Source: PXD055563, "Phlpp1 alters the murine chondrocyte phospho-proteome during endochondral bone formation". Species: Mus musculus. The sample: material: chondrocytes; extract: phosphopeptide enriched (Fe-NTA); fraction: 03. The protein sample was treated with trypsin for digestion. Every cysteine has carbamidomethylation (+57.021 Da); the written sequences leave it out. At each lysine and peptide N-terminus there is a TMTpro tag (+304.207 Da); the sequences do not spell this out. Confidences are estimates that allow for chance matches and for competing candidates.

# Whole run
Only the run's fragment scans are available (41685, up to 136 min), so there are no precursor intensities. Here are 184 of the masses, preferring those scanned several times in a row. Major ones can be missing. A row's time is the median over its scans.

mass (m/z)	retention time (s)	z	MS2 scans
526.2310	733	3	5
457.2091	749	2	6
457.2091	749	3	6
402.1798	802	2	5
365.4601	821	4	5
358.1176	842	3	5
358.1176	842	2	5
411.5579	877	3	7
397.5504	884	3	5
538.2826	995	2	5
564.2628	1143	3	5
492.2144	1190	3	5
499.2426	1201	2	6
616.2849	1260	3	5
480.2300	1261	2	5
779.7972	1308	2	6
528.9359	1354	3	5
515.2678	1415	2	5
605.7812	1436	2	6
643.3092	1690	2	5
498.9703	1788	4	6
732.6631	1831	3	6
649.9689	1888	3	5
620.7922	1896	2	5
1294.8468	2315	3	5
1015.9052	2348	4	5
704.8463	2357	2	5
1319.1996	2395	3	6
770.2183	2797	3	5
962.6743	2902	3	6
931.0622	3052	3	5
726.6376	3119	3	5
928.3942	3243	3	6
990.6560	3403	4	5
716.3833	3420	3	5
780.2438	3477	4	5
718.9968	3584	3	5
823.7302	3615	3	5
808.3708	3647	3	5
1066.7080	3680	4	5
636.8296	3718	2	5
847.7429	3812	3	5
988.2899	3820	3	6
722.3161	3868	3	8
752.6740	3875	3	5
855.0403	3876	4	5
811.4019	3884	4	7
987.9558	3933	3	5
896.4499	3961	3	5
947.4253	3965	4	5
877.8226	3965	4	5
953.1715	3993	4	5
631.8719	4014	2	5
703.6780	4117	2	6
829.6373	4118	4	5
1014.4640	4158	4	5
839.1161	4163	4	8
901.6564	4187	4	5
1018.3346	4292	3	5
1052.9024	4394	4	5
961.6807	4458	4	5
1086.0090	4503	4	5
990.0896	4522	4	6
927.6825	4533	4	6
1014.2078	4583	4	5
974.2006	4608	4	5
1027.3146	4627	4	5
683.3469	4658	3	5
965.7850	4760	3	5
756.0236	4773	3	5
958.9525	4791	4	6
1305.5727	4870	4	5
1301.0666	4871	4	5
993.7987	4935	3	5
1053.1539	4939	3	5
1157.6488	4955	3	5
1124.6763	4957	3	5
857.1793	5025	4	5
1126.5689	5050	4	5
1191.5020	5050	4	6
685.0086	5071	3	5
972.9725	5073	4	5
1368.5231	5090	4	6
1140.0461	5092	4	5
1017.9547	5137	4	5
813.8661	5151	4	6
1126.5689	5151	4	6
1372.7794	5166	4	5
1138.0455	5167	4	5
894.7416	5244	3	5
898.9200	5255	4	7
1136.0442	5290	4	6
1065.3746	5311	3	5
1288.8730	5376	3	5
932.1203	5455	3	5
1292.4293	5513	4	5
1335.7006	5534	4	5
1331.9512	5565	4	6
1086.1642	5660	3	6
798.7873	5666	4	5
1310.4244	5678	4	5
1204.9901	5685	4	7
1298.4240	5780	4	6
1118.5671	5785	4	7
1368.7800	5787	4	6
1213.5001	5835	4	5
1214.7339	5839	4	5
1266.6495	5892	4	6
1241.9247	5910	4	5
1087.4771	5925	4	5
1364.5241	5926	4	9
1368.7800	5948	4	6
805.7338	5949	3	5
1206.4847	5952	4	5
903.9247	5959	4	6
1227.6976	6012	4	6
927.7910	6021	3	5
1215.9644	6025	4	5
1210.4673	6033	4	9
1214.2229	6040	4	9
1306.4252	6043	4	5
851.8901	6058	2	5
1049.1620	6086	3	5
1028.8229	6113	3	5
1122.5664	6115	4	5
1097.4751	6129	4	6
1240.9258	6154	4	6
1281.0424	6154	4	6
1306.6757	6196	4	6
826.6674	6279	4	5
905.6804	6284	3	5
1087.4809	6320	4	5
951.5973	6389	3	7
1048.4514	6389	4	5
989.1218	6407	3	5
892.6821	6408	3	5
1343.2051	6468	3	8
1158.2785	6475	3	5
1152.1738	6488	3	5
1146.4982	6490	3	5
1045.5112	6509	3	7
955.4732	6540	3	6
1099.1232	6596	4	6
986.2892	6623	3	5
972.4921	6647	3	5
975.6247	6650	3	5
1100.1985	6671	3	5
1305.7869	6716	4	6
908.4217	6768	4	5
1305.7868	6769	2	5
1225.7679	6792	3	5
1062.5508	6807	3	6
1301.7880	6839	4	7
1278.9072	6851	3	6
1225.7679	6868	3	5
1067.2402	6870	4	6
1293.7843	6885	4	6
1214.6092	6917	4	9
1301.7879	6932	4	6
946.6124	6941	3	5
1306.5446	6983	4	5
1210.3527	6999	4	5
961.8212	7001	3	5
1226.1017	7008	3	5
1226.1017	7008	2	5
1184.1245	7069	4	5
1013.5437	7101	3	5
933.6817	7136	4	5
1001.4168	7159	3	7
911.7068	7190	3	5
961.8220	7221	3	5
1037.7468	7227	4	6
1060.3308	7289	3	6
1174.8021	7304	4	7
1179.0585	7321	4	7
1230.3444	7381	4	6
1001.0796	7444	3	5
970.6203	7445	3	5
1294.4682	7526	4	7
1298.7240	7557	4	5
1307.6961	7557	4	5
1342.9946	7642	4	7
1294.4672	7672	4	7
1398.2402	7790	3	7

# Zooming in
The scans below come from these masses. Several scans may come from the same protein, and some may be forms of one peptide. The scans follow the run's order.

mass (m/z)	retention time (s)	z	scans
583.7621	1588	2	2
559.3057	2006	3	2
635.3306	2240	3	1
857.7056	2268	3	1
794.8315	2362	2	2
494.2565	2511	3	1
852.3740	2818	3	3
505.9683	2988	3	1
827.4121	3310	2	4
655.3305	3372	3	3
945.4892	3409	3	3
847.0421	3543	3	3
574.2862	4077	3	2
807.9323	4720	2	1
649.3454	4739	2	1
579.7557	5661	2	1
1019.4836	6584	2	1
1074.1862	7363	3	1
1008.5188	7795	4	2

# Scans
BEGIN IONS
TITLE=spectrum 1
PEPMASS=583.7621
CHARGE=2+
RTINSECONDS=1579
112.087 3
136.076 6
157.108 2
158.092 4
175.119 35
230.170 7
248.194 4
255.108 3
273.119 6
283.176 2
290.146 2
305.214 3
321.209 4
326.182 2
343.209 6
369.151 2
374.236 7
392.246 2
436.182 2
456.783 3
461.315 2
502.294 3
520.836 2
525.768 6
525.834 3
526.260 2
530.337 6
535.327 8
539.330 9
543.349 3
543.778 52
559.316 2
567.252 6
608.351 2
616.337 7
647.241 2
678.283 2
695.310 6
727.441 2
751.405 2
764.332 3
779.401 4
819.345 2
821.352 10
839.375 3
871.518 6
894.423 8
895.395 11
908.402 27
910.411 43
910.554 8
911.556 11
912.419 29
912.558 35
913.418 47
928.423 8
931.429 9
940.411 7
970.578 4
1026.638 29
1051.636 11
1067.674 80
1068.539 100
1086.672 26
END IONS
Putative peptide: S(ph)QGGYDR
P(correct): 90%
Alternatives: none in contention
Peak identities: 112.09: imm. R-NH3; 136.08: imm. Y; 157.11: y1-H2O; 158.09: y1-NH3; 175.12: y1; 273.12: y2-NH3; 290.15: y2; 305.21: whole tag; 436.18: y3-NH3; 502.29: b2-H3PO4; 559.32: b3-H3PO4; 567.25: y5; 616.34: b4-H3PO4; 678.28: y6-NH3; 695.31: y6; 779.40: b5-H3PO4; 894.42: b6-H3PO4

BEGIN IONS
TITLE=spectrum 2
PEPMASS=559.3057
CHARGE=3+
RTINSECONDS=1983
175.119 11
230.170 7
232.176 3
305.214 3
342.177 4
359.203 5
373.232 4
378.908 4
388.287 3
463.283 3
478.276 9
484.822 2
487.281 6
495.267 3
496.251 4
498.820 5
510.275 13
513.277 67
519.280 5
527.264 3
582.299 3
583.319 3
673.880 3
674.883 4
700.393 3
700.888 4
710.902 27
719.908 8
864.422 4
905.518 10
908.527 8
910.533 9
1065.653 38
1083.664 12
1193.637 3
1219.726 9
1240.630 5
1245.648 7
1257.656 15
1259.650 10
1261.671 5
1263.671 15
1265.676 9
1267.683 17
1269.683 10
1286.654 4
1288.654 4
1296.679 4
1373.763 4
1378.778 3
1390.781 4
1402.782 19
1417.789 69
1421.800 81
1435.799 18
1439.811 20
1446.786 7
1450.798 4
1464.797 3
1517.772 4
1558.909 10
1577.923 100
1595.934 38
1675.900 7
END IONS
Putative peptide: GTTKS(ph)PGPSR
P(correct): 99%
Alternatives: none in contention
Peak identities: 175.12: y1; 305.21: whole tag; 342.18: y3-NH3; 359.20: y3; 463.28: b2; 495.27: y5-H2O; 496.25: y5-NH3; 498.82: b4²⁺; 513.28: y5; 582.30: y6-H3PO4; 1065.65: b5-H3PO4; 1219.73: b7-H3PO4; 1675.90: p

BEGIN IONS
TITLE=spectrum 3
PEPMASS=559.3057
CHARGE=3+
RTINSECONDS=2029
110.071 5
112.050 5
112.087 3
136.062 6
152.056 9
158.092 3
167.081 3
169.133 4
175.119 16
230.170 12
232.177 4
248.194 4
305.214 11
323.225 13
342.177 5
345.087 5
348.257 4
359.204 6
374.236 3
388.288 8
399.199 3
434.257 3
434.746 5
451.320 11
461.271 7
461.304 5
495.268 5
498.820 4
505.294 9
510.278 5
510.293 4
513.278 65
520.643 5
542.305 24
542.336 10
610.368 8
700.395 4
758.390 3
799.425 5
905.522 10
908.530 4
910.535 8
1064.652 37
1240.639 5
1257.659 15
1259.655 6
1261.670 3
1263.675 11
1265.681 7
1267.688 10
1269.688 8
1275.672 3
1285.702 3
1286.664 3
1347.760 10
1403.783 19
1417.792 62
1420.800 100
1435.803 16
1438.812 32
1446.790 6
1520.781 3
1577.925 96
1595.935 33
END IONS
The same precursor as scan 2. Recurring here: that scan's b4²⁺, y1, y3 and y5.
Putative peptide: GTTKS(ph)PGPSR
P(correct): 90%
Alternatives: none in contention
Peak identities: 112.09: imm. R-NH3; 158.09: y1-NH3; 175.12: y1; 305.21: whole tag; 342.18: y3-NH3; 359.20: y3; 399.20: y4-NH3; 495.27: y5-H2O; 498.82: b4²⁺; 513.28: y5; 610.37: b7-H3PO4²⁺

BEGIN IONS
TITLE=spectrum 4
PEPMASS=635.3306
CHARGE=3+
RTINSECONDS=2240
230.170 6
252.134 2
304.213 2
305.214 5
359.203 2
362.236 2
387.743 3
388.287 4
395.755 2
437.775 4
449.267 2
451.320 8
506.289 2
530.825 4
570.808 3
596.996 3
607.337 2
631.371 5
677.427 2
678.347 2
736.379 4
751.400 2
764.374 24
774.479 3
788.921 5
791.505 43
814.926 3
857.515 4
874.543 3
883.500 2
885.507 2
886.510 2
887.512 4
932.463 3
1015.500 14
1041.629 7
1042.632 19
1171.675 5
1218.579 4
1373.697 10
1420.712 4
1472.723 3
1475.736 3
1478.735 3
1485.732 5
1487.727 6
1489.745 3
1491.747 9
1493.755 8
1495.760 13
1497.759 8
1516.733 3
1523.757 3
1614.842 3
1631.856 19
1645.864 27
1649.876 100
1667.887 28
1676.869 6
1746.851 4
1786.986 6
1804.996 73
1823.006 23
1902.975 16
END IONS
Putative peptide: GSGEEPAT(ph)PSRK
P(correct): 99%
Alternatives: none in contention
Peak identities: 304.21: y2²⁺; 305.21: whole tag; 362.24: b1; 387.74: y4-NH3²⁺; 437.78: y5-H3PO4²⁺; 449.27: b2; 451.32: y1; 506.29: b3; 570.81: y7²⁺; 677.43: y3-NH3; 678.35: b11-H3PO4²⁺; 736.38: a5; 764.37: b5; 774.48: y4-NH3; 791.51: y4; 874.54: y5-H3PO4; 932.46: b7; 1015.50: b8-H3PO4; 1042.63: y7-H3PO4; 1171.68: y8-H3PO4

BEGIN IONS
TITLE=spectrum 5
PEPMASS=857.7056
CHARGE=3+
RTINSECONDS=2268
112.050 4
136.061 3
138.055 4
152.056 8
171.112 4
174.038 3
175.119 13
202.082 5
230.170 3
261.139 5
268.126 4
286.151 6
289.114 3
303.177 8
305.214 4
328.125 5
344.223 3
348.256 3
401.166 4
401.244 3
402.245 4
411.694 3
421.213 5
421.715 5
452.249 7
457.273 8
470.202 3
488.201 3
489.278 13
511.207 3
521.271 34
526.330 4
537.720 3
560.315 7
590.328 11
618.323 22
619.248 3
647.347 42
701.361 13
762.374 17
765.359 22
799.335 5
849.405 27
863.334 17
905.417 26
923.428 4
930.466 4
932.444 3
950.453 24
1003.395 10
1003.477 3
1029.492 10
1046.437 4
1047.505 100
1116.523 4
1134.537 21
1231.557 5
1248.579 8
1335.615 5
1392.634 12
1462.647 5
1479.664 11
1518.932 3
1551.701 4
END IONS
Putative peptide: M(ox)S(ph)PM(ox)GTASGSNSPTSDSASVQR
P(correct): 99%
Alternatives: none in contention
Peak identities: 175.12: y1; 202.08: int(SN); 286.15: y2-NH3; 289.11: int(SNS); 303.18: y2; 305.21: whole tag; 401.17: int(PTSD); 402.25: y3; 452.25: b1; 488.20: int(PTSDS); 489.28: y4; 521.27: b2-H3PO4; 560.32: y5; 618.32: b3-H3PO4; 619.25: b2; 647.35: y6; 762.37: y7; 765.36: b4-H3PO4; 799.34: b4-CH4SO; 849.41: y8; 863.33: b4; 923.43: b6-H3PO4; 932.44: y9-H2O; 950.45: y9; 1003.40: b6-H2O; 1029.49: y10-H2O; 1047.51: y10; 1116.52: y11-H2O; 1134.54: y11; 1231.56: y12-NH3; 1248.58: y12; 1335.62: y13; 1392.63: y14; 1462.65: y15-NH3; 1479.66: y15

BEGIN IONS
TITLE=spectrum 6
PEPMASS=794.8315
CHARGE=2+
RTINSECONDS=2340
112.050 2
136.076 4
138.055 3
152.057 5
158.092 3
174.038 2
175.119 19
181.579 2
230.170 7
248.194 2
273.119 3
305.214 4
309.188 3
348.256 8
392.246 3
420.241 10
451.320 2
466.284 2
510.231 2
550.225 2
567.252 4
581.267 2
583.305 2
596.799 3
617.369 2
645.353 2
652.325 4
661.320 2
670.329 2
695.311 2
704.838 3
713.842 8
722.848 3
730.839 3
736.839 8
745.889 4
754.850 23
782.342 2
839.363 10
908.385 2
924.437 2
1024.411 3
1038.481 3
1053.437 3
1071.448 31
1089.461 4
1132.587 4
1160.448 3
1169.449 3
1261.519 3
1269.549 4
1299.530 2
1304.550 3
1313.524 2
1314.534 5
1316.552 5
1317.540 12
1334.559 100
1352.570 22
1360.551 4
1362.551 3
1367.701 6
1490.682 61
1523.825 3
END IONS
Against scan 1, the neutral mass is about 422.14 Da heavier. The peaks in common include that scan's y1, y5 and y6.
Putative peptide: DYS(ph)GSQGGYDR
P(correct): 99%
Alternatives: none in contention
Peak identities: 136.08: imm. Y; 158.09: y1-NH3; 175.12: y1; 273.12: y2-NH3; 305.21: whole tag; 392.25: a1; 420.24: b1; 510.23: y4; 550.23: y5-NH3; 567.25: y5; 583.31: b2; 652.33: b3-H3PO4; 695.31: y6; 782.34: y7; 839.36: y8; 908.39: y9-H3PO4; 924.44: b6-H3PO4; 1038.48: b8-H3PO4; 1071.45: y10-H3PO4; 1299.53: b9

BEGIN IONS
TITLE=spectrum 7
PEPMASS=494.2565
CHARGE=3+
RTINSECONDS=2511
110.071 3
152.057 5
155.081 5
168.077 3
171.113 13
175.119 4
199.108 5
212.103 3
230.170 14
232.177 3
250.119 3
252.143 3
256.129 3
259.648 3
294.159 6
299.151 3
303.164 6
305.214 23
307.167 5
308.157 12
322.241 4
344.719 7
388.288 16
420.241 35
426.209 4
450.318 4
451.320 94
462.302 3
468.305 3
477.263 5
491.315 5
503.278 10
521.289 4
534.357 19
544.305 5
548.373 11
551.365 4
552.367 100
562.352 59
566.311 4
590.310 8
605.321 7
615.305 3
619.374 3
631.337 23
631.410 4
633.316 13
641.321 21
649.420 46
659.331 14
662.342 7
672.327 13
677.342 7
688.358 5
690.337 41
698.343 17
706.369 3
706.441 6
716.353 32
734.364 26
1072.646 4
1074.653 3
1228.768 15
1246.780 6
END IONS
Putative peptide: DTS(ph)SGPTK
P(correct): 60%
Alternatives: DTSS(ph)GPTK (35%)
Too few site-determining ions to place the modification firmly.
Peak identities under the best match: 155.08: int(GP); 171.11: int(PT-CO); 199.11: int(PT); 256.13: int(GPT); 305.21: whole tag; 344.72: y4-H2O²⁺; 420.24: b1; 451.32: y1; 503.28: b2-H2O; 521.29: b2; 534.36: y2-H2O; 552.37: y2; 590.31: b3-H3PO4; 631.41: y3-H2O; 649.42: y3; 677.34: b4-H3PO4; 706.44: y4; 734.36: b5-H3PO4

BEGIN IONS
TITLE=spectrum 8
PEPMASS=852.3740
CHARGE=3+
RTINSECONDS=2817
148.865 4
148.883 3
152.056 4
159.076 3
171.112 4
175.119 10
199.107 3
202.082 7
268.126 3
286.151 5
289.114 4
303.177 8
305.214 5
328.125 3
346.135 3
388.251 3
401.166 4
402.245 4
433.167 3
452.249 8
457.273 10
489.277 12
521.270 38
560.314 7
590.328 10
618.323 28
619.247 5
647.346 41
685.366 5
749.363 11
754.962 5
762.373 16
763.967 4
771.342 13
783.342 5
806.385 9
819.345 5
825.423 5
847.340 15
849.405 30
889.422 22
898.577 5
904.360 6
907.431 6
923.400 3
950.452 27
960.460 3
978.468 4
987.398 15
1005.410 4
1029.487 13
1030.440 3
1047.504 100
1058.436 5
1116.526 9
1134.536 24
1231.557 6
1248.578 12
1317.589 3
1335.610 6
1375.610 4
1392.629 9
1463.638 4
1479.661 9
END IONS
Compared with scan 5, the neutral mass is about 15.99 Da lighter. Recurring here: scan 5's y8, y9, y10, y11, y12, y13, y14 and y15. Shifted by that mass: that scan's b4 to 847.34.
Putative peptide: M(ox)S(ph)PMGTASGSNSPTSDSASVQR
P(correct): 99%
Alternatives: none in contention
Peak identities: 159.08: int(GT); 171.11: int(PT-CO); 175.12: y1; 199.11: int(PT); 202.08: int(SN); 286.15: y2-NH3; 289.11: int(SNS); 303.18: y2; 305.21: whole tag; 346.14: int(SGSN); 401.17: int(PTSD); 402.25: y3; 452.25: b1; 489.28: y4; 521.27: b2-H3PO4; 560.31: y5; 618.32: b3-H3PO4; 619.25: b2; 647.35: y6; 749.36: b4-H3PO4; 762.37: y7; 783.34: b4-CH4SO; 806.39: b5-H3PO4; 819.35: a4; 847.34: b4; 849.41: y8; 904.36: b5; 907.43: b6-H3PO4; 950.45: y9; 978.47: b7-H3PO4; 987.40: b6-H2O; 1005.41: b6; 1029.49: y10-H2O; 1047.50: y10; 1058.44: b7-H2O; 1116.53: y11-H2O; 1134.54: y11; 1231.56: y12-NH3; 1248.58: y12; 1317.59: y13-H2O; 1335.61: y13; 1375.61: y14-NH3; 1392.63: y14; 1479.66: y15

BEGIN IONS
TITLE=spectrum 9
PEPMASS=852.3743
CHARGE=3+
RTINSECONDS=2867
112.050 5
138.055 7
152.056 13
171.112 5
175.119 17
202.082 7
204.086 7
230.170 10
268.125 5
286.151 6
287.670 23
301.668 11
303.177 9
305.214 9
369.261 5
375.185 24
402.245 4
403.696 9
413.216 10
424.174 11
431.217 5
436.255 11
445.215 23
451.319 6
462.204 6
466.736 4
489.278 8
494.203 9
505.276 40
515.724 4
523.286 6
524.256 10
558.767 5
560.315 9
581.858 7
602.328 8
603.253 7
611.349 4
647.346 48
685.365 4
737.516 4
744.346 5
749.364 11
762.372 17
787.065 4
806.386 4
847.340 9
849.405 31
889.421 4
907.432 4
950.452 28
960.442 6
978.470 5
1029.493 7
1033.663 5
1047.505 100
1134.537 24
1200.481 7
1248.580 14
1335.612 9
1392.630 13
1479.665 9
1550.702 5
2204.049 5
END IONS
Same precursor as scan 8. A modification may sit on another residue here, which would move the fragments between the two sites. The peaks in common include scan 8's y8, y9, y10, y11, y12, y13, y14 and y15.
Putative peptide: MS(ph)PM(ox)GTASGSNSPTSDSASVQR
P(correct): 99%
Alternatives: none in contention
Peak identities: 175.12: y1; 202.08: int(SN); 286.15: y2-NH3; 303.18: y2; 305.21: whole tag; 402.25: y3; 436.26: b1; 489.28: y4; 505.28: b2-H3PO4; 524.26: y10²⁺; 558.77: y11-H2O²⁺; 560.32: y5; 602.33: b3-H3PO4; 603.25: b2; 647.35: y6; 749.36: b4-H3PO4; 762.37: y7; 806.39: b5-H3PO4; 847.34: b4; 849.41: y8; 907.43: b6-H3PO4; 950.45: y9; 978.47: b7-H3PO4; 1029.49: y10-H2O; 1047.51: y10; 1134.54: y11; 1248.58: y12; 1335.61: y13; 1392.63: y14; 1479.67: y15; 1550.70: y16

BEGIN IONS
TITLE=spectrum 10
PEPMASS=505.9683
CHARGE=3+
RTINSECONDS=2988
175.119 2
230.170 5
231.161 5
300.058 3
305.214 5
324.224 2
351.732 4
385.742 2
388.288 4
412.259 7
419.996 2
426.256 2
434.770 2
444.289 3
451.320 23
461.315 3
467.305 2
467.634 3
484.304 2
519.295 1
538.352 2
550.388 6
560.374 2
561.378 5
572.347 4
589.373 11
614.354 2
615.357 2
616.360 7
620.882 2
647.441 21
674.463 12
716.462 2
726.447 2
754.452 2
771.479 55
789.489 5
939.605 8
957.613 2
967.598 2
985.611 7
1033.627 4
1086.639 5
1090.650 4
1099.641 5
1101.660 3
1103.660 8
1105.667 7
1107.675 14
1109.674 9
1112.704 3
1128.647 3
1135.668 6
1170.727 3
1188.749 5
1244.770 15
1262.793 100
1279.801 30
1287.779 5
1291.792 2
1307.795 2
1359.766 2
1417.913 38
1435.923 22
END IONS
Putative peptide: RQIS(ph)PVK
P(correct): 99%
Alternatives: none in contention
Peak identities: 231.16: b1²⁺; 305.21: whole tag; 324.22: y3²⁺; 351.73: b3²⁺; 434.77: b5-H3PO4²⁺; 451.32: y1; 461.32: b1; 484.30: b6-H3PO4²⁺; 519.30: y6-H2O²⁺; 550.39: y2; 561.38: a2; 572.35: b2-NH3; 589.37: b2; 647.44: y3; 674.46: a3; 716.46: y4-H3PO4; 771.48: b4-H3PO4; 957.61: y6-H3PO4; 967.60: b6-H3PO4

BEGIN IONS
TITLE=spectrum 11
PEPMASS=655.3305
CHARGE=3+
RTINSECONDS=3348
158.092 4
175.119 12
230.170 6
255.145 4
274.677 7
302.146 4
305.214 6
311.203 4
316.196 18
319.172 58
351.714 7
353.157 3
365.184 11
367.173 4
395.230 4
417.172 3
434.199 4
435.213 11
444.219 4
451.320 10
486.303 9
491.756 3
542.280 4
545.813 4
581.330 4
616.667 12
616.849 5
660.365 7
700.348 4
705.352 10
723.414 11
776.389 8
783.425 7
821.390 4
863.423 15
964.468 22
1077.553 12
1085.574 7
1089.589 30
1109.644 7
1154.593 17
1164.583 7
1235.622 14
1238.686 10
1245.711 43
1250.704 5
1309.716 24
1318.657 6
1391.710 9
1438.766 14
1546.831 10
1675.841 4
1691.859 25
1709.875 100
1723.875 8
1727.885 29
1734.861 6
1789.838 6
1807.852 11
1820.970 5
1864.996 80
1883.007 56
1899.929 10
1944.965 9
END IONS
Putative peptide: SRT(ph)ASLTSAASIDGSR
P(correct): 90%
Alternatives: S(ph)RTASLTSAASIDGSR (5%)
Too few site-determining ions to place the modification firmly.
Peak identities under the best match: 158.09: y1-NH3; 175.12: y1; 274.68: b2²⁺; 302.15: y3-NH3; 305.21: whole tag; 316.20: b3-H3PO4²⁺; 319.17: y3; 351.71: b4-H3PO4²⁺; 365.18: b3²⁺; 395.23: b5-H3PO4²⁺; 417.17: y4-NH3; 434.20: y4; 435.21: b5-H2O²⁺; 444.22: b5²⁺; 491.76: b6-H2O²⁺; 542.28: b7-H2O²⁺; 545.81: b8-H3PO4²⁺; 581.33: b9-H3PO4²⁺; 616.85: b10-H3PO4²⁺; 660.37: b11-H3PO4²⁺; 700.35: b11-H2O²⁺; 705.35: y7; 776.39: y8; 863.42: y9; 964.47: y10; 1077.55: y11; 1164.58: y12; 1235.62: y13; 1318.66: y14-H3PO4

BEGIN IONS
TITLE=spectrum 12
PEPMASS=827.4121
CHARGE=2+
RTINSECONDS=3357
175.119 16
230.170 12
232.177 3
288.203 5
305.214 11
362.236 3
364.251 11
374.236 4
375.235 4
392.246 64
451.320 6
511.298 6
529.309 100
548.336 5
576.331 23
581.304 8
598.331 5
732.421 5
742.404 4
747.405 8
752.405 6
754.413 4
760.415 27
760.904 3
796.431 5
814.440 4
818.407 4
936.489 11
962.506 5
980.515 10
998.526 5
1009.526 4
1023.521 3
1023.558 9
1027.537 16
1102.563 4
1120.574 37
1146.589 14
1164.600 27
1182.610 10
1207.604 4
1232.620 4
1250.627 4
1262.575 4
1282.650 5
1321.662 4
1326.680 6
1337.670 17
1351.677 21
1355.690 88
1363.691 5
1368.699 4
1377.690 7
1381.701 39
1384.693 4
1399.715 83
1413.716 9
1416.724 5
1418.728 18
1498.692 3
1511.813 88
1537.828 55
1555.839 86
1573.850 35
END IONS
Putative peptide: SPSPSPTS(ph)PGSLR
P(correct): 95%
Alternatives: none in contention
Peak identities: 175.12: y1; 288.20: y2; 305.21: whole tag; 364.25: a1; 375.24: y3; 392.25: b1; 511.30: y5-H2O; 529.31: y5; 548.34: a3; 576.33: b3; 598.33: y6-H3PO4; 732.42: a5; 742.40: b5-H2O; 760.42: b5; 796.43: y8-H3PO4; 818.41: p-H2O²⁺; 980.52: y10-H3PO4; 1027.54: b8-H3PO4; 1164.60: y12-H3PO4; 1262.58: y12

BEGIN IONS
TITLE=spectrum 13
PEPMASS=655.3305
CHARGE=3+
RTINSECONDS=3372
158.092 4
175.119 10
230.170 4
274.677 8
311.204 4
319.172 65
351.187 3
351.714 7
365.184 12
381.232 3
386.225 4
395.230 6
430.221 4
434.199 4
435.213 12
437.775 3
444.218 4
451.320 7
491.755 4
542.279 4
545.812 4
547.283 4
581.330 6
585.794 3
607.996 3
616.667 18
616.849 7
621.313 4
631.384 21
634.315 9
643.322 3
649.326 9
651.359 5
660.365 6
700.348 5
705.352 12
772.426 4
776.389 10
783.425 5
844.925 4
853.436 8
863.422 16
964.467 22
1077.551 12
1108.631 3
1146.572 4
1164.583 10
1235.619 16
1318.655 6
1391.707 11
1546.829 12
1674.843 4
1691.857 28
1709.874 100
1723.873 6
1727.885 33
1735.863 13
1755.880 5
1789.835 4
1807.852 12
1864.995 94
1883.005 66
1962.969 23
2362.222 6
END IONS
The same precursor as scan 11 and at about the same time. Recurring here: scan 11's y4, y7, y8, y9, y10, y11, y12 and y13.
Putative peptide: SRT(ph)ASLTSAASIDGSR
P(correct): 85%
Alternatives: S(ph)RTASLTSAASIDGSR (10%)
Too few site-determining ions to place the modification firmly.
Peak identities under the best match: 158.09: y1-NH3; 175.12: y1; 274.68: b2²⁺; 319.17: y3; 351.71: b4-H3PO4²⁺; 365.18: b3²⁺; 395.23: b5-H3PO4²⁺; 434.20: y4; 435.21: b5-H2O²⁺; 444.22: b5²⁺; 491.76: b6-H2O²⁺; 542.28: b7-H2O²⁺; 545.81: b8-H3PO4²⁺; 547.28: y5; 581.33: b9-H3PO4²⁺; 585.79: b8-H2O²⁺; 616.85: b10-H3PO4²⁺; 621.31: b9-H2O²⁺; 631.38: b3-H3PO4; 634.32: y6; 649.33: p-H2O³⁺; 660.37: b11-H3PO4²⁺; 700.35: b11-H2O²⁺; 705.35: y7; 776.39: y8; 863.42: y9; 964.47: y10; 1077.55: y11; 1146.57: y12-H2O; 1164.58: y12; 1235.62: y13; 1318.66: y14-H3PO4

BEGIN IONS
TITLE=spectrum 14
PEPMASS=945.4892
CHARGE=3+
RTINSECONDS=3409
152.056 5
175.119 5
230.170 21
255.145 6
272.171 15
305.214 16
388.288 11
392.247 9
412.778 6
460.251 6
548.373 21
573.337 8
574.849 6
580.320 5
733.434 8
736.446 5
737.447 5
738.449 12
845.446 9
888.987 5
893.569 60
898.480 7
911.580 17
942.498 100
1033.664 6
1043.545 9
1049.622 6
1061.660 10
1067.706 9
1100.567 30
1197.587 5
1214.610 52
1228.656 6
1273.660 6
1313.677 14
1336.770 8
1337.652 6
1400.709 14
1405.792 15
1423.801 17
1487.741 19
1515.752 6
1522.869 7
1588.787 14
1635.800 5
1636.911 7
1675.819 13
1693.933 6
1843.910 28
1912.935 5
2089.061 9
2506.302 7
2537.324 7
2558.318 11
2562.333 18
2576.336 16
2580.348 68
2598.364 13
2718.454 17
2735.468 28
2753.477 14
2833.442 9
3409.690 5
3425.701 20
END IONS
Putative peptide: SKS(ph)PASTSSVNGTPGSQLSTPR
P(correct): 99%
Alternatives: none in contention
Peak identities: 175.12: y1; 255.15: y2-NH3; 272.17: y2; 305.21: whole tag; 392.25: b1; 412.78: b2²⁺; 460.25: y4; 573.34: y5; 574.85: b6-H3PO4²⁺; 580.32: b5²⁺; 845.45: y8; 893.57: b3-H3PO4; 942.50: y9; 1043.55: y10; 1061.66: b5-H3PO4; 1100.57: y11; 1197.59: y12-NH3; 1214.61: y12; 1228.66: b6-H2O; 1313.68: y13; 1336.77: b8-H3PO4; 1400.71: y14; 1423.80: b9-H3PO4; 1487.74: y15; 1522.87: b10-H3PO4; 1588.79: y16; 1636.91: b11-H3PO4; 1675.82: y17; 1693.93: b12-H3PO4; 1843.91: y19; 1912.94: y20-H3PO4

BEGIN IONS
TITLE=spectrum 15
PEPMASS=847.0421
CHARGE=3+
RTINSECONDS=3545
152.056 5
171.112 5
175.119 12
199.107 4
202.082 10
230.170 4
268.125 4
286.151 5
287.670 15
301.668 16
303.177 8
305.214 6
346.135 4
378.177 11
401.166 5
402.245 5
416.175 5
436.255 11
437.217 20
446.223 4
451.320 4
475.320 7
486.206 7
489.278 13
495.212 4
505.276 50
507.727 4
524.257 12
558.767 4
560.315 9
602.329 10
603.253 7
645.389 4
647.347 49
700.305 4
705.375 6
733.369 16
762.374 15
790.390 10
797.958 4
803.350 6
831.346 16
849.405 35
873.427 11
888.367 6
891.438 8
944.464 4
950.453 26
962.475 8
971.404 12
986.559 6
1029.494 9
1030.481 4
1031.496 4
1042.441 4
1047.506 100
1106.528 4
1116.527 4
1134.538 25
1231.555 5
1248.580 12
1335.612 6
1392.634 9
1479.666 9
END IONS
Against scan 8, the neutral mass is about 16.00 Da lighter. The peaks in common include scan 8's y8, y9, y10, y11, y12, y13, y14 and y15. Shifted by that mass: that scan's b1 to 436.26, b2 to 603.25, b4 to 831.35, b5 to 888.37.
Putative peptide: MS(ph)PMGTASGSNSPTSDSASVQR
P(correct): 99%
Alternatives: none in contention
Peak identities: 171.11: int(PT-CO); 175.12: y1; 199.11: int(PT); 202.08: int(SN); 286.15: y2-NH3; 303.18: y2; 305.21: whole tag; 346.14: int(SGSN); 401.17: int(PTSD); 402.25: y3; 436.26: b1; 489.28: y4; 505.28: b2-H3PO4; 524.26: y10²⁺; 558.77: y11-H2O²⁺; 560.32: y5; 602.33: b3-H3PO4; 603.25: b2; 647.35: y6; 700.31: b3; 733.37: b4-H3PO4; 762.37: y7; 790.39: b5-H3PO4; 803.35: a4; 831.35: b4; 849.41: y8; 888.37: b5; 891.44: b6-H3PO4; 950.45: y9; 962.48: b7-H3PO4; 971.40: b6-H2O; 1029.49: y10-H2O; 1030.48: y10-NH3; 1042.44: b7-H2O; 1047.51: y10; 1106.53: b9-H3PO4; 1116.53: y11-H2O; 1134.54: y11; 1231.56: y12-NH3; 1248.58: y12; 1335.61: y13; 1392.63: y14; 1479.67: y15

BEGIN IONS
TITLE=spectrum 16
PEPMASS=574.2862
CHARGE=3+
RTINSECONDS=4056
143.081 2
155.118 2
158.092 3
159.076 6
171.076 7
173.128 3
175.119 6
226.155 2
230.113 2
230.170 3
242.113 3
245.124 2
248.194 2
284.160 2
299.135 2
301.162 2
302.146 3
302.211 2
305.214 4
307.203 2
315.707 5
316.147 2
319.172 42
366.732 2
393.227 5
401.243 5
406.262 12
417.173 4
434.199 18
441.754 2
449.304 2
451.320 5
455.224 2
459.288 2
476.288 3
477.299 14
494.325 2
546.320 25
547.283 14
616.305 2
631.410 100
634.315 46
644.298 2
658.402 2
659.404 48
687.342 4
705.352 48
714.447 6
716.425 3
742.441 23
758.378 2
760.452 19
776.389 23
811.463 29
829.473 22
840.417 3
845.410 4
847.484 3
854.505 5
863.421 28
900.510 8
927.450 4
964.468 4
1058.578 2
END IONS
Compared with scan 11, this peptide measures about 243.13 Da lighter. The peaks in common include scan 11's y1, y3, y4, y7, y8, y9 and y10.
Putative peptide: TAS(ph)LTSAASIDGSR
P(correct): 99%
Alternatives: none in contention
Peak identities: 143.08: int(AA); 158.09: y1-NH3; 159.08: int(SA); 175.12: y1; 230.11: int(SAA); 245.12: y2-NH3; 301.16: y3-H2O; 302.15: y3-NH3; 305.21: whole tag; 319.17: y3; 406.26: b1; 417.17: y4-NH3; 434.20: y4; 449.30: a2; 459.29: b2-H2O; 477.30: b2; 546.32: b3-H3PO4; 547.28: y5; 616.31: a3; 634.32: y6; 644.30: b3; 659.40: b4-H3PO4; 687.34: y7-H2O; 705.35: y7; 758.38: y8-H2O; 760.45: b5-H3PO4; 776.39: y8; 840.42: b5-H2O; 845.41: y9-H2O; 847.48: b6-H3PO4; 863.42: y9; 927.45: b6-H2O; 964.47: y10

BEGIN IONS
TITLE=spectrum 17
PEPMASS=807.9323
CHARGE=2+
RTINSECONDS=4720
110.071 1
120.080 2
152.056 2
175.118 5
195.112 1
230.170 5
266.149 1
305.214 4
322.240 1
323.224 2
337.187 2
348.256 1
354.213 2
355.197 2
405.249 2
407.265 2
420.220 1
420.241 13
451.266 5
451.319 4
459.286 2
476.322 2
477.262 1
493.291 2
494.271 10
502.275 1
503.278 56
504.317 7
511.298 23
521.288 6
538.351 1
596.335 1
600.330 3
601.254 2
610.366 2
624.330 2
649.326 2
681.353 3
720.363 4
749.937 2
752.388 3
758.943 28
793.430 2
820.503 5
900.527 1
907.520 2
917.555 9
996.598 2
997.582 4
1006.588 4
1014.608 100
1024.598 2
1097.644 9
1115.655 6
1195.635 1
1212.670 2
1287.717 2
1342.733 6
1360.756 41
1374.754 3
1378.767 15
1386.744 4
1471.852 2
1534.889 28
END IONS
Putative peptide: DT(ph)PPPLVPPAAR
P(correct): 99%
Alternatives: none in contention
Peak identities: 175.12: y1; 195.11: int(PP); 266.15: int(PPA); 305.21: whole tag; 337.19: int(PPAA); 405.25: int(PPPL); 407.27: int(PPLV); 420.24: b1; 459.29: y9²⁺; 494.27: y5-NH3; 503.28: b2-H3PO4; 504.32: int(PPPLV); 511.30: y5; 600.33: b3-H3PO4; 601.25: b2; 610.37: y6; 758.94: p-H3PO4²⁺; 820.50: y8; 900.53: y9-NH3; 907.52: b6-H3PO4; 917.56: y9; 997.58: y10-NH3; 1006.59: b7-H3PO4; 1014.61: y10; 1097.64: y11-H3PO4

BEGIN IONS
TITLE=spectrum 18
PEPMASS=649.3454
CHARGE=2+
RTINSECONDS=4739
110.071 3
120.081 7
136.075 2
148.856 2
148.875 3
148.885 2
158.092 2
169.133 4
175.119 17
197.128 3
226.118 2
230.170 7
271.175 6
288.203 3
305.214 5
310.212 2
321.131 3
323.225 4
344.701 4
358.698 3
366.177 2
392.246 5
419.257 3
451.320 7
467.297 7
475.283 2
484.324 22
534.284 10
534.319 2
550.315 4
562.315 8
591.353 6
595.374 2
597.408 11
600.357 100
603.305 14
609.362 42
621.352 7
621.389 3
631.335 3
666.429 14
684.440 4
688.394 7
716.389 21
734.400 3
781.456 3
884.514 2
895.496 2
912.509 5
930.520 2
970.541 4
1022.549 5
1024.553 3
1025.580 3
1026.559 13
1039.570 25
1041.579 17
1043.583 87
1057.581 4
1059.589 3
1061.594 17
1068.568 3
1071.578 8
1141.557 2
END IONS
Putative peptide: NDS(ph)IPVLR
P(correct): 99%
Alternatives: none in contention
Peak identities: 158.09: y1-NH3; 169.13: int(PV-CO); 175.12: y1; 197.13: int(PV); 271.18: y2-NH3; 288.20: y2; 305.21: whole tag; 310.21: int(IPV); 419.26: b1; 467.30: y4-NH3; 484.32: y4; 534.28: b2; 597.41: y5; 600.36: p-H3PO4²⁺; 603.31: b3-H3PO4; 666.43: y6-H3PO4; 716.39: b4-H3PO4; 781.46: y7-H3PO4; 912.51: b6-H3PO4

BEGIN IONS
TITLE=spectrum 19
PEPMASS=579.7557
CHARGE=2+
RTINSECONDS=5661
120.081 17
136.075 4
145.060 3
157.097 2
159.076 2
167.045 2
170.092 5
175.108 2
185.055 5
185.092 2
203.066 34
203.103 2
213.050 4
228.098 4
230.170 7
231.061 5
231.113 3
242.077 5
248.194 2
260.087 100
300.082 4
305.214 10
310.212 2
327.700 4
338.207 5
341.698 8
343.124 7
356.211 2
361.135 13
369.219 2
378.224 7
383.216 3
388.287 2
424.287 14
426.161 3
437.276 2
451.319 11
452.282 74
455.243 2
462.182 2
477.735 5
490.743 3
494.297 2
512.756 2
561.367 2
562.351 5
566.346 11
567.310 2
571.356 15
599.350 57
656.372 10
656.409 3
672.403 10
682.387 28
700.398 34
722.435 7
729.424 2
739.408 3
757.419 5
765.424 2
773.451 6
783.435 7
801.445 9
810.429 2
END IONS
Putative peptide: FFTTGS(ph)D
P(correct): 95%
Alternatives: none in contention
Peak identities: 120.08: imm. F; 159.08: int(TG); 175.11: int(TT-CO); 185.09: int(TT-H2O); 203.07: y2-H3PO4; 203.10: int(TT); 260.09: y3-H3PO4; 305.21: whole tag; 361.14: y4-H3PO4; 424.29: a1; 452.28: b1; 462.18: y5-H3PO4; 571.36: a2; 599.35: b2; 672.40: a3; 682.39: b3-H2O; 700.40: b3; 773.45: a4; 783.44: b4-H2O; 801.45: b4

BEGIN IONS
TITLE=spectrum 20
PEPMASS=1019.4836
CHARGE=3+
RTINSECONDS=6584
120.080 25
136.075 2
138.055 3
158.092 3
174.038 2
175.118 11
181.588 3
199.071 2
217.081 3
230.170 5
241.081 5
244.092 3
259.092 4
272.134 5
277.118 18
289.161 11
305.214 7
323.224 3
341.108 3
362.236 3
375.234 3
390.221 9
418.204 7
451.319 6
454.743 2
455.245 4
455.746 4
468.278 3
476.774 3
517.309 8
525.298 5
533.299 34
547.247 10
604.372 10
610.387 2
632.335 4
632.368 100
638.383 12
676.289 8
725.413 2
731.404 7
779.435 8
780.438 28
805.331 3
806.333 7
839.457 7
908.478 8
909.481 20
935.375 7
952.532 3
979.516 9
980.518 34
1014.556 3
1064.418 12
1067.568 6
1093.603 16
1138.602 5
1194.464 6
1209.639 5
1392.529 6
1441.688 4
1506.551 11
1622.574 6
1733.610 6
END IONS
Putative peptide: YGISNLDAAIEGAS(ph)DDM(ox)TVVDAASLR as its M+2 isotope
P(correct): 65%
Alternatives: YGISNLDAAIEGASDDM(ox)T(ph)VVDAASLR as its M+2 isotope (30%)
Too few site-determining ions to place the modification firmly.
Peak identities under the best match: 136.08: imm. Y; 158.09: y1-NH3; 175.12: y1; 305.21: whole tag; 375.23: y3; 468.28: b1; 517.31: y5; 525.30: b2; 610.39: a3; 632.34: y6; 638.38: b3; 725.41: b4; 731.40: y7; 839.46: b5; 952.53: b6; 1014.56: y10-CH4SO; 1067.57: b7; 1138.60: b8; 1209.64: b9

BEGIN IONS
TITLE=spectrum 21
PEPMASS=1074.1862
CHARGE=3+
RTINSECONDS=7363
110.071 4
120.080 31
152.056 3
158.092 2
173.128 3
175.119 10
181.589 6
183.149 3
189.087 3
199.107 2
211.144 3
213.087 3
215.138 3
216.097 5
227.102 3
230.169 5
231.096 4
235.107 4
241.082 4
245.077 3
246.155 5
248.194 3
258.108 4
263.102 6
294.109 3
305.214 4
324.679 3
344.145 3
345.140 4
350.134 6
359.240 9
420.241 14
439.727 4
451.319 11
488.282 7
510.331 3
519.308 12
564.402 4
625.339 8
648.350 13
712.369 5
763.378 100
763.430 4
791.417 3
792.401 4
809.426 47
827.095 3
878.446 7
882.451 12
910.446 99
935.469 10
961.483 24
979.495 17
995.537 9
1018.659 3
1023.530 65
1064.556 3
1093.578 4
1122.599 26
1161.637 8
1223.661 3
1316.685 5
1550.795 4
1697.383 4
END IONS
Putative peptide: DVEDFIVTSFDSQELLTS(ph)PSHELAR as its M+1 isotope
P(correct): 99%
Alternatives: none in contention
Peak identities: 110.07: imm. H; 120.08: imm. F; 158.09: y1-NH3; 175.12: y1; 189.09: int(TS); 215.14: int(LT); 216.10: int(SQ); 235.11: int(SF); 245.08: int(ED); 246.16: y2; 258.11: int(QE); 263.10: int(DF); 305.21: whole tag; 344.15: int(VED); 345.14: int(SQE); 350.13: int(SFD); 359.24: y3; 420.24: b1; 439.73: y8-H3PO4²⁺; 488.28: y4; 519.31: b2; 625.34: y5; 648.35: b3; 712.37: y6; 763.38: b4; 791.42: y7-H2O; 792.40: y7-NH3; 809.43: y7; 878.45: y8-H3PO4; 882.45: a5; 910.45: b5; 979.50: y9-H3PO4; 995.54: a6; 1023.53: b6; 1122.60: b7

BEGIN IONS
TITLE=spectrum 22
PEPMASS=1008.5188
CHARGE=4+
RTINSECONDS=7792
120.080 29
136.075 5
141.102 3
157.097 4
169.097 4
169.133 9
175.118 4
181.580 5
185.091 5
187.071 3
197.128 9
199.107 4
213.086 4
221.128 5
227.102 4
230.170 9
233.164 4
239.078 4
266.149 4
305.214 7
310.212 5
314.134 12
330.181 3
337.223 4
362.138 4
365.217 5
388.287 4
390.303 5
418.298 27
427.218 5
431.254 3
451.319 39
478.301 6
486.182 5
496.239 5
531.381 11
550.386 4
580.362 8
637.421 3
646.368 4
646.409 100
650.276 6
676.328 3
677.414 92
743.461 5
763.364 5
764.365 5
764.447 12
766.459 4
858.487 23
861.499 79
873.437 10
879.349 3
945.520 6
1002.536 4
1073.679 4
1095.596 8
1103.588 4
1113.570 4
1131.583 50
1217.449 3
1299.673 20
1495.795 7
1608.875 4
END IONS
Putative peptide: ILDPN(deam)S(ph)GEPAPVLSSPTPTDLSTFLSFPSPEK as its M+1 isotope
P(correct): 90%
Alternatives: none in contention
Peak identities: 120.08: imm. F; 141.10: int(PA-CO); 157.10: int(SP-CO); 169.10: int(PA); 169.13: int(PV-CO); 185.09: int(SP); 187.07: int(GE); 197.13: int(PV); 199.11: int(PT); 213.09: int(DP); 227.10: int(EP); 266.15: int(PAP); 305.21: whole tag; 310.21: int(PVL); 314.13: int(PTD); 365.22: int(PAPV); 390.30: a1; 418.30: b1; 427.22: int(PTDL); 431.25: y5²⁺; 451.32: y1; 478.30: int(PAPVL); 531.38: b2; 580.36: y2; 646.41: b3; 677.41: y3; 743.46: b4; 764.45: y4; 858.49: b5; 861.50: y5; 1095.60: y7; 1113.57: b8-H3PO4

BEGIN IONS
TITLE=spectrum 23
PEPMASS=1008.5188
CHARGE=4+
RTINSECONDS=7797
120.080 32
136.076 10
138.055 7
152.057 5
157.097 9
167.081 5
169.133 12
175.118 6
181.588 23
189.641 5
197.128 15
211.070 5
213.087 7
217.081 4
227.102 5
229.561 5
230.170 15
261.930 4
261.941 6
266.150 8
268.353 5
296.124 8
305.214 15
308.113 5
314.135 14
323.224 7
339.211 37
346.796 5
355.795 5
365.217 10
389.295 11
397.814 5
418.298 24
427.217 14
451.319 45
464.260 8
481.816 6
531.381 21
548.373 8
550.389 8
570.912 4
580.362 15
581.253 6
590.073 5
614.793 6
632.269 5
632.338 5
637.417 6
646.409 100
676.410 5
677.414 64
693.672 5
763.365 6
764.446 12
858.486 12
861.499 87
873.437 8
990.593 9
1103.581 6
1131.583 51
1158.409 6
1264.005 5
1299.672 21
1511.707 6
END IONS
Putative peptide: ILDPN(deam)S(ph)GEPAPVLSSPTPTDLSTFLSFPSPEK as its M+1 isotope
P(correct): 90%
Alternatives: none in contention
Peak identities: 120.08: imm. F; 169.13: int(PV-CO); 197.13: int(PV); 213.09: int(DP); 217.08: int(TD); 227.10: int(EP); 266.15: int(PAP); 296.12: int(PTD-H2O); 305.21: whole tag; 314.14: int(PTD); 339.21: y3²⁺; 365.22: int(PAPV); 418.30: b1; 427.22: int(PTDL); 451.32: y1; 531.38: b2; 580.36: y2; 646.41: b3; 677.41: y3; 764.45: y4; 858.49: b5; 861.50: y5

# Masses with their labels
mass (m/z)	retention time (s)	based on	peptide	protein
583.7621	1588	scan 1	S(ph)QGGYDR	Rbm3
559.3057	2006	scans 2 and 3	GTTKS(ph)PGPSR	Dclk1
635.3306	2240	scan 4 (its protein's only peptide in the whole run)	GSGEEPAT(ph)PSRK	Rangap1 (rests on one peptide)
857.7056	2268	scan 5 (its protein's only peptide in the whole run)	M(ox)S(ph)PM(ox)GTASGSNSPTSDSASVQR	Zfand5 (rests on one peptide)
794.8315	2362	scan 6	DYS(ph)GSQGGYDR	Rbm3
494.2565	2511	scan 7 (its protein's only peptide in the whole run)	DTS(ph)SGPTK (site uncertain)	Pcnt (rests on one peptide)
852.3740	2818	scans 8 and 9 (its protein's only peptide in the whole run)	MS(ph)PM(ox)GTASGSNSPTSDSASVQR	Zfand5 (rests on one peptide)
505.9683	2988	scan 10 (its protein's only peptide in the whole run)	RQIS(ph)PVK	Tdp1 (rests on one peptide)
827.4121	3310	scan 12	SPSPSPTS(ph)PGSLR	Dclk1
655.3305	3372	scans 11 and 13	SRT(ph)ASLTSAASIDGSR (site uncertain)	Ndrg2
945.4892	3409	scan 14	SKS(ph)PASTSSVNGTPGSQLSTPR	Dclk1
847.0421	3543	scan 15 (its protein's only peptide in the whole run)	MS(ph)PMGTASGSNSPTSDSASVQR	Zfand5 (rests on one peptide)
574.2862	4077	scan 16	TAS(ph)LTSAASIDGSR	Ndrg2
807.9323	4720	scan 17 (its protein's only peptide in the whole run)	DT(ph)PPPLVPPAAR	Wdr77 (rests on one peptide)
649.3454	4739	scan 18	NDS(ph)IPVLR	Mff
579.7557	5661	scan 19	FFTTGS(ph)D	Eif3c
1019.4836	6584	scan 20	YGISNLDAAIEGAS(ph)DDM(ox)TVVDAASLR as its M+2 isotope (site uncertain)	Mff (or a close relative)
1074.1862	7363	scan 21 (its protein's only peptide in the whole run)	DVEDFIVTSFDSQELLTS(ph)PSHELAR as its M+1 isotope	Pcnt (rests on one peptide)
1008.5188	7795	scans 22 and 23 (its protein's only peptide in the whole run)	ILDPN(deam)S(ph)GEPAPVLSSPTPTDLSTFLSFPSPEK as its M+1 isotope	Rangap1 (rests on one peptide)

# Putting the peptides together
- Scans 1 and 6: 2 peptides of RNA-binding protein 3 (Rbm3, O89086). These scans cover residues 131-141 of its 153 residues.
- Scans 2, 3, 12 and 14: 3 peptides of Serine/threonine-protein kinase DCLK1 (Dclk1, Q9JLM8). These scans cover residues 294-303, 305-326 and 330-342 of its 756 residues.
- Scans 4, 22 and 23: 2 peptides of Ran GTPase-activating protein 1 (Rangap1, P46061). These scans cover residues 404-447 of its 589 residues.
- Scans 7 and 21: 2 peptides of Pericentrin (Pcnt, P48725). These scans cover residues 1942-1966 and 2818-2825 of its 2898 residues.
- Scans 11, 13 and 16: 2 peptides of Protein NDRG2 (Ndrg2, Q9QYG0). These scans cover residues 328-343 of its 371 residues.
- Scans 18 and 20: 2 peptides of Isoform 2 of Mitochondrial fission factor (Mff, Q6PCP5-2). These scans cover residues 145-152 and 169-194 of its 239 residues. 1 of the peptides could also come from a close relative.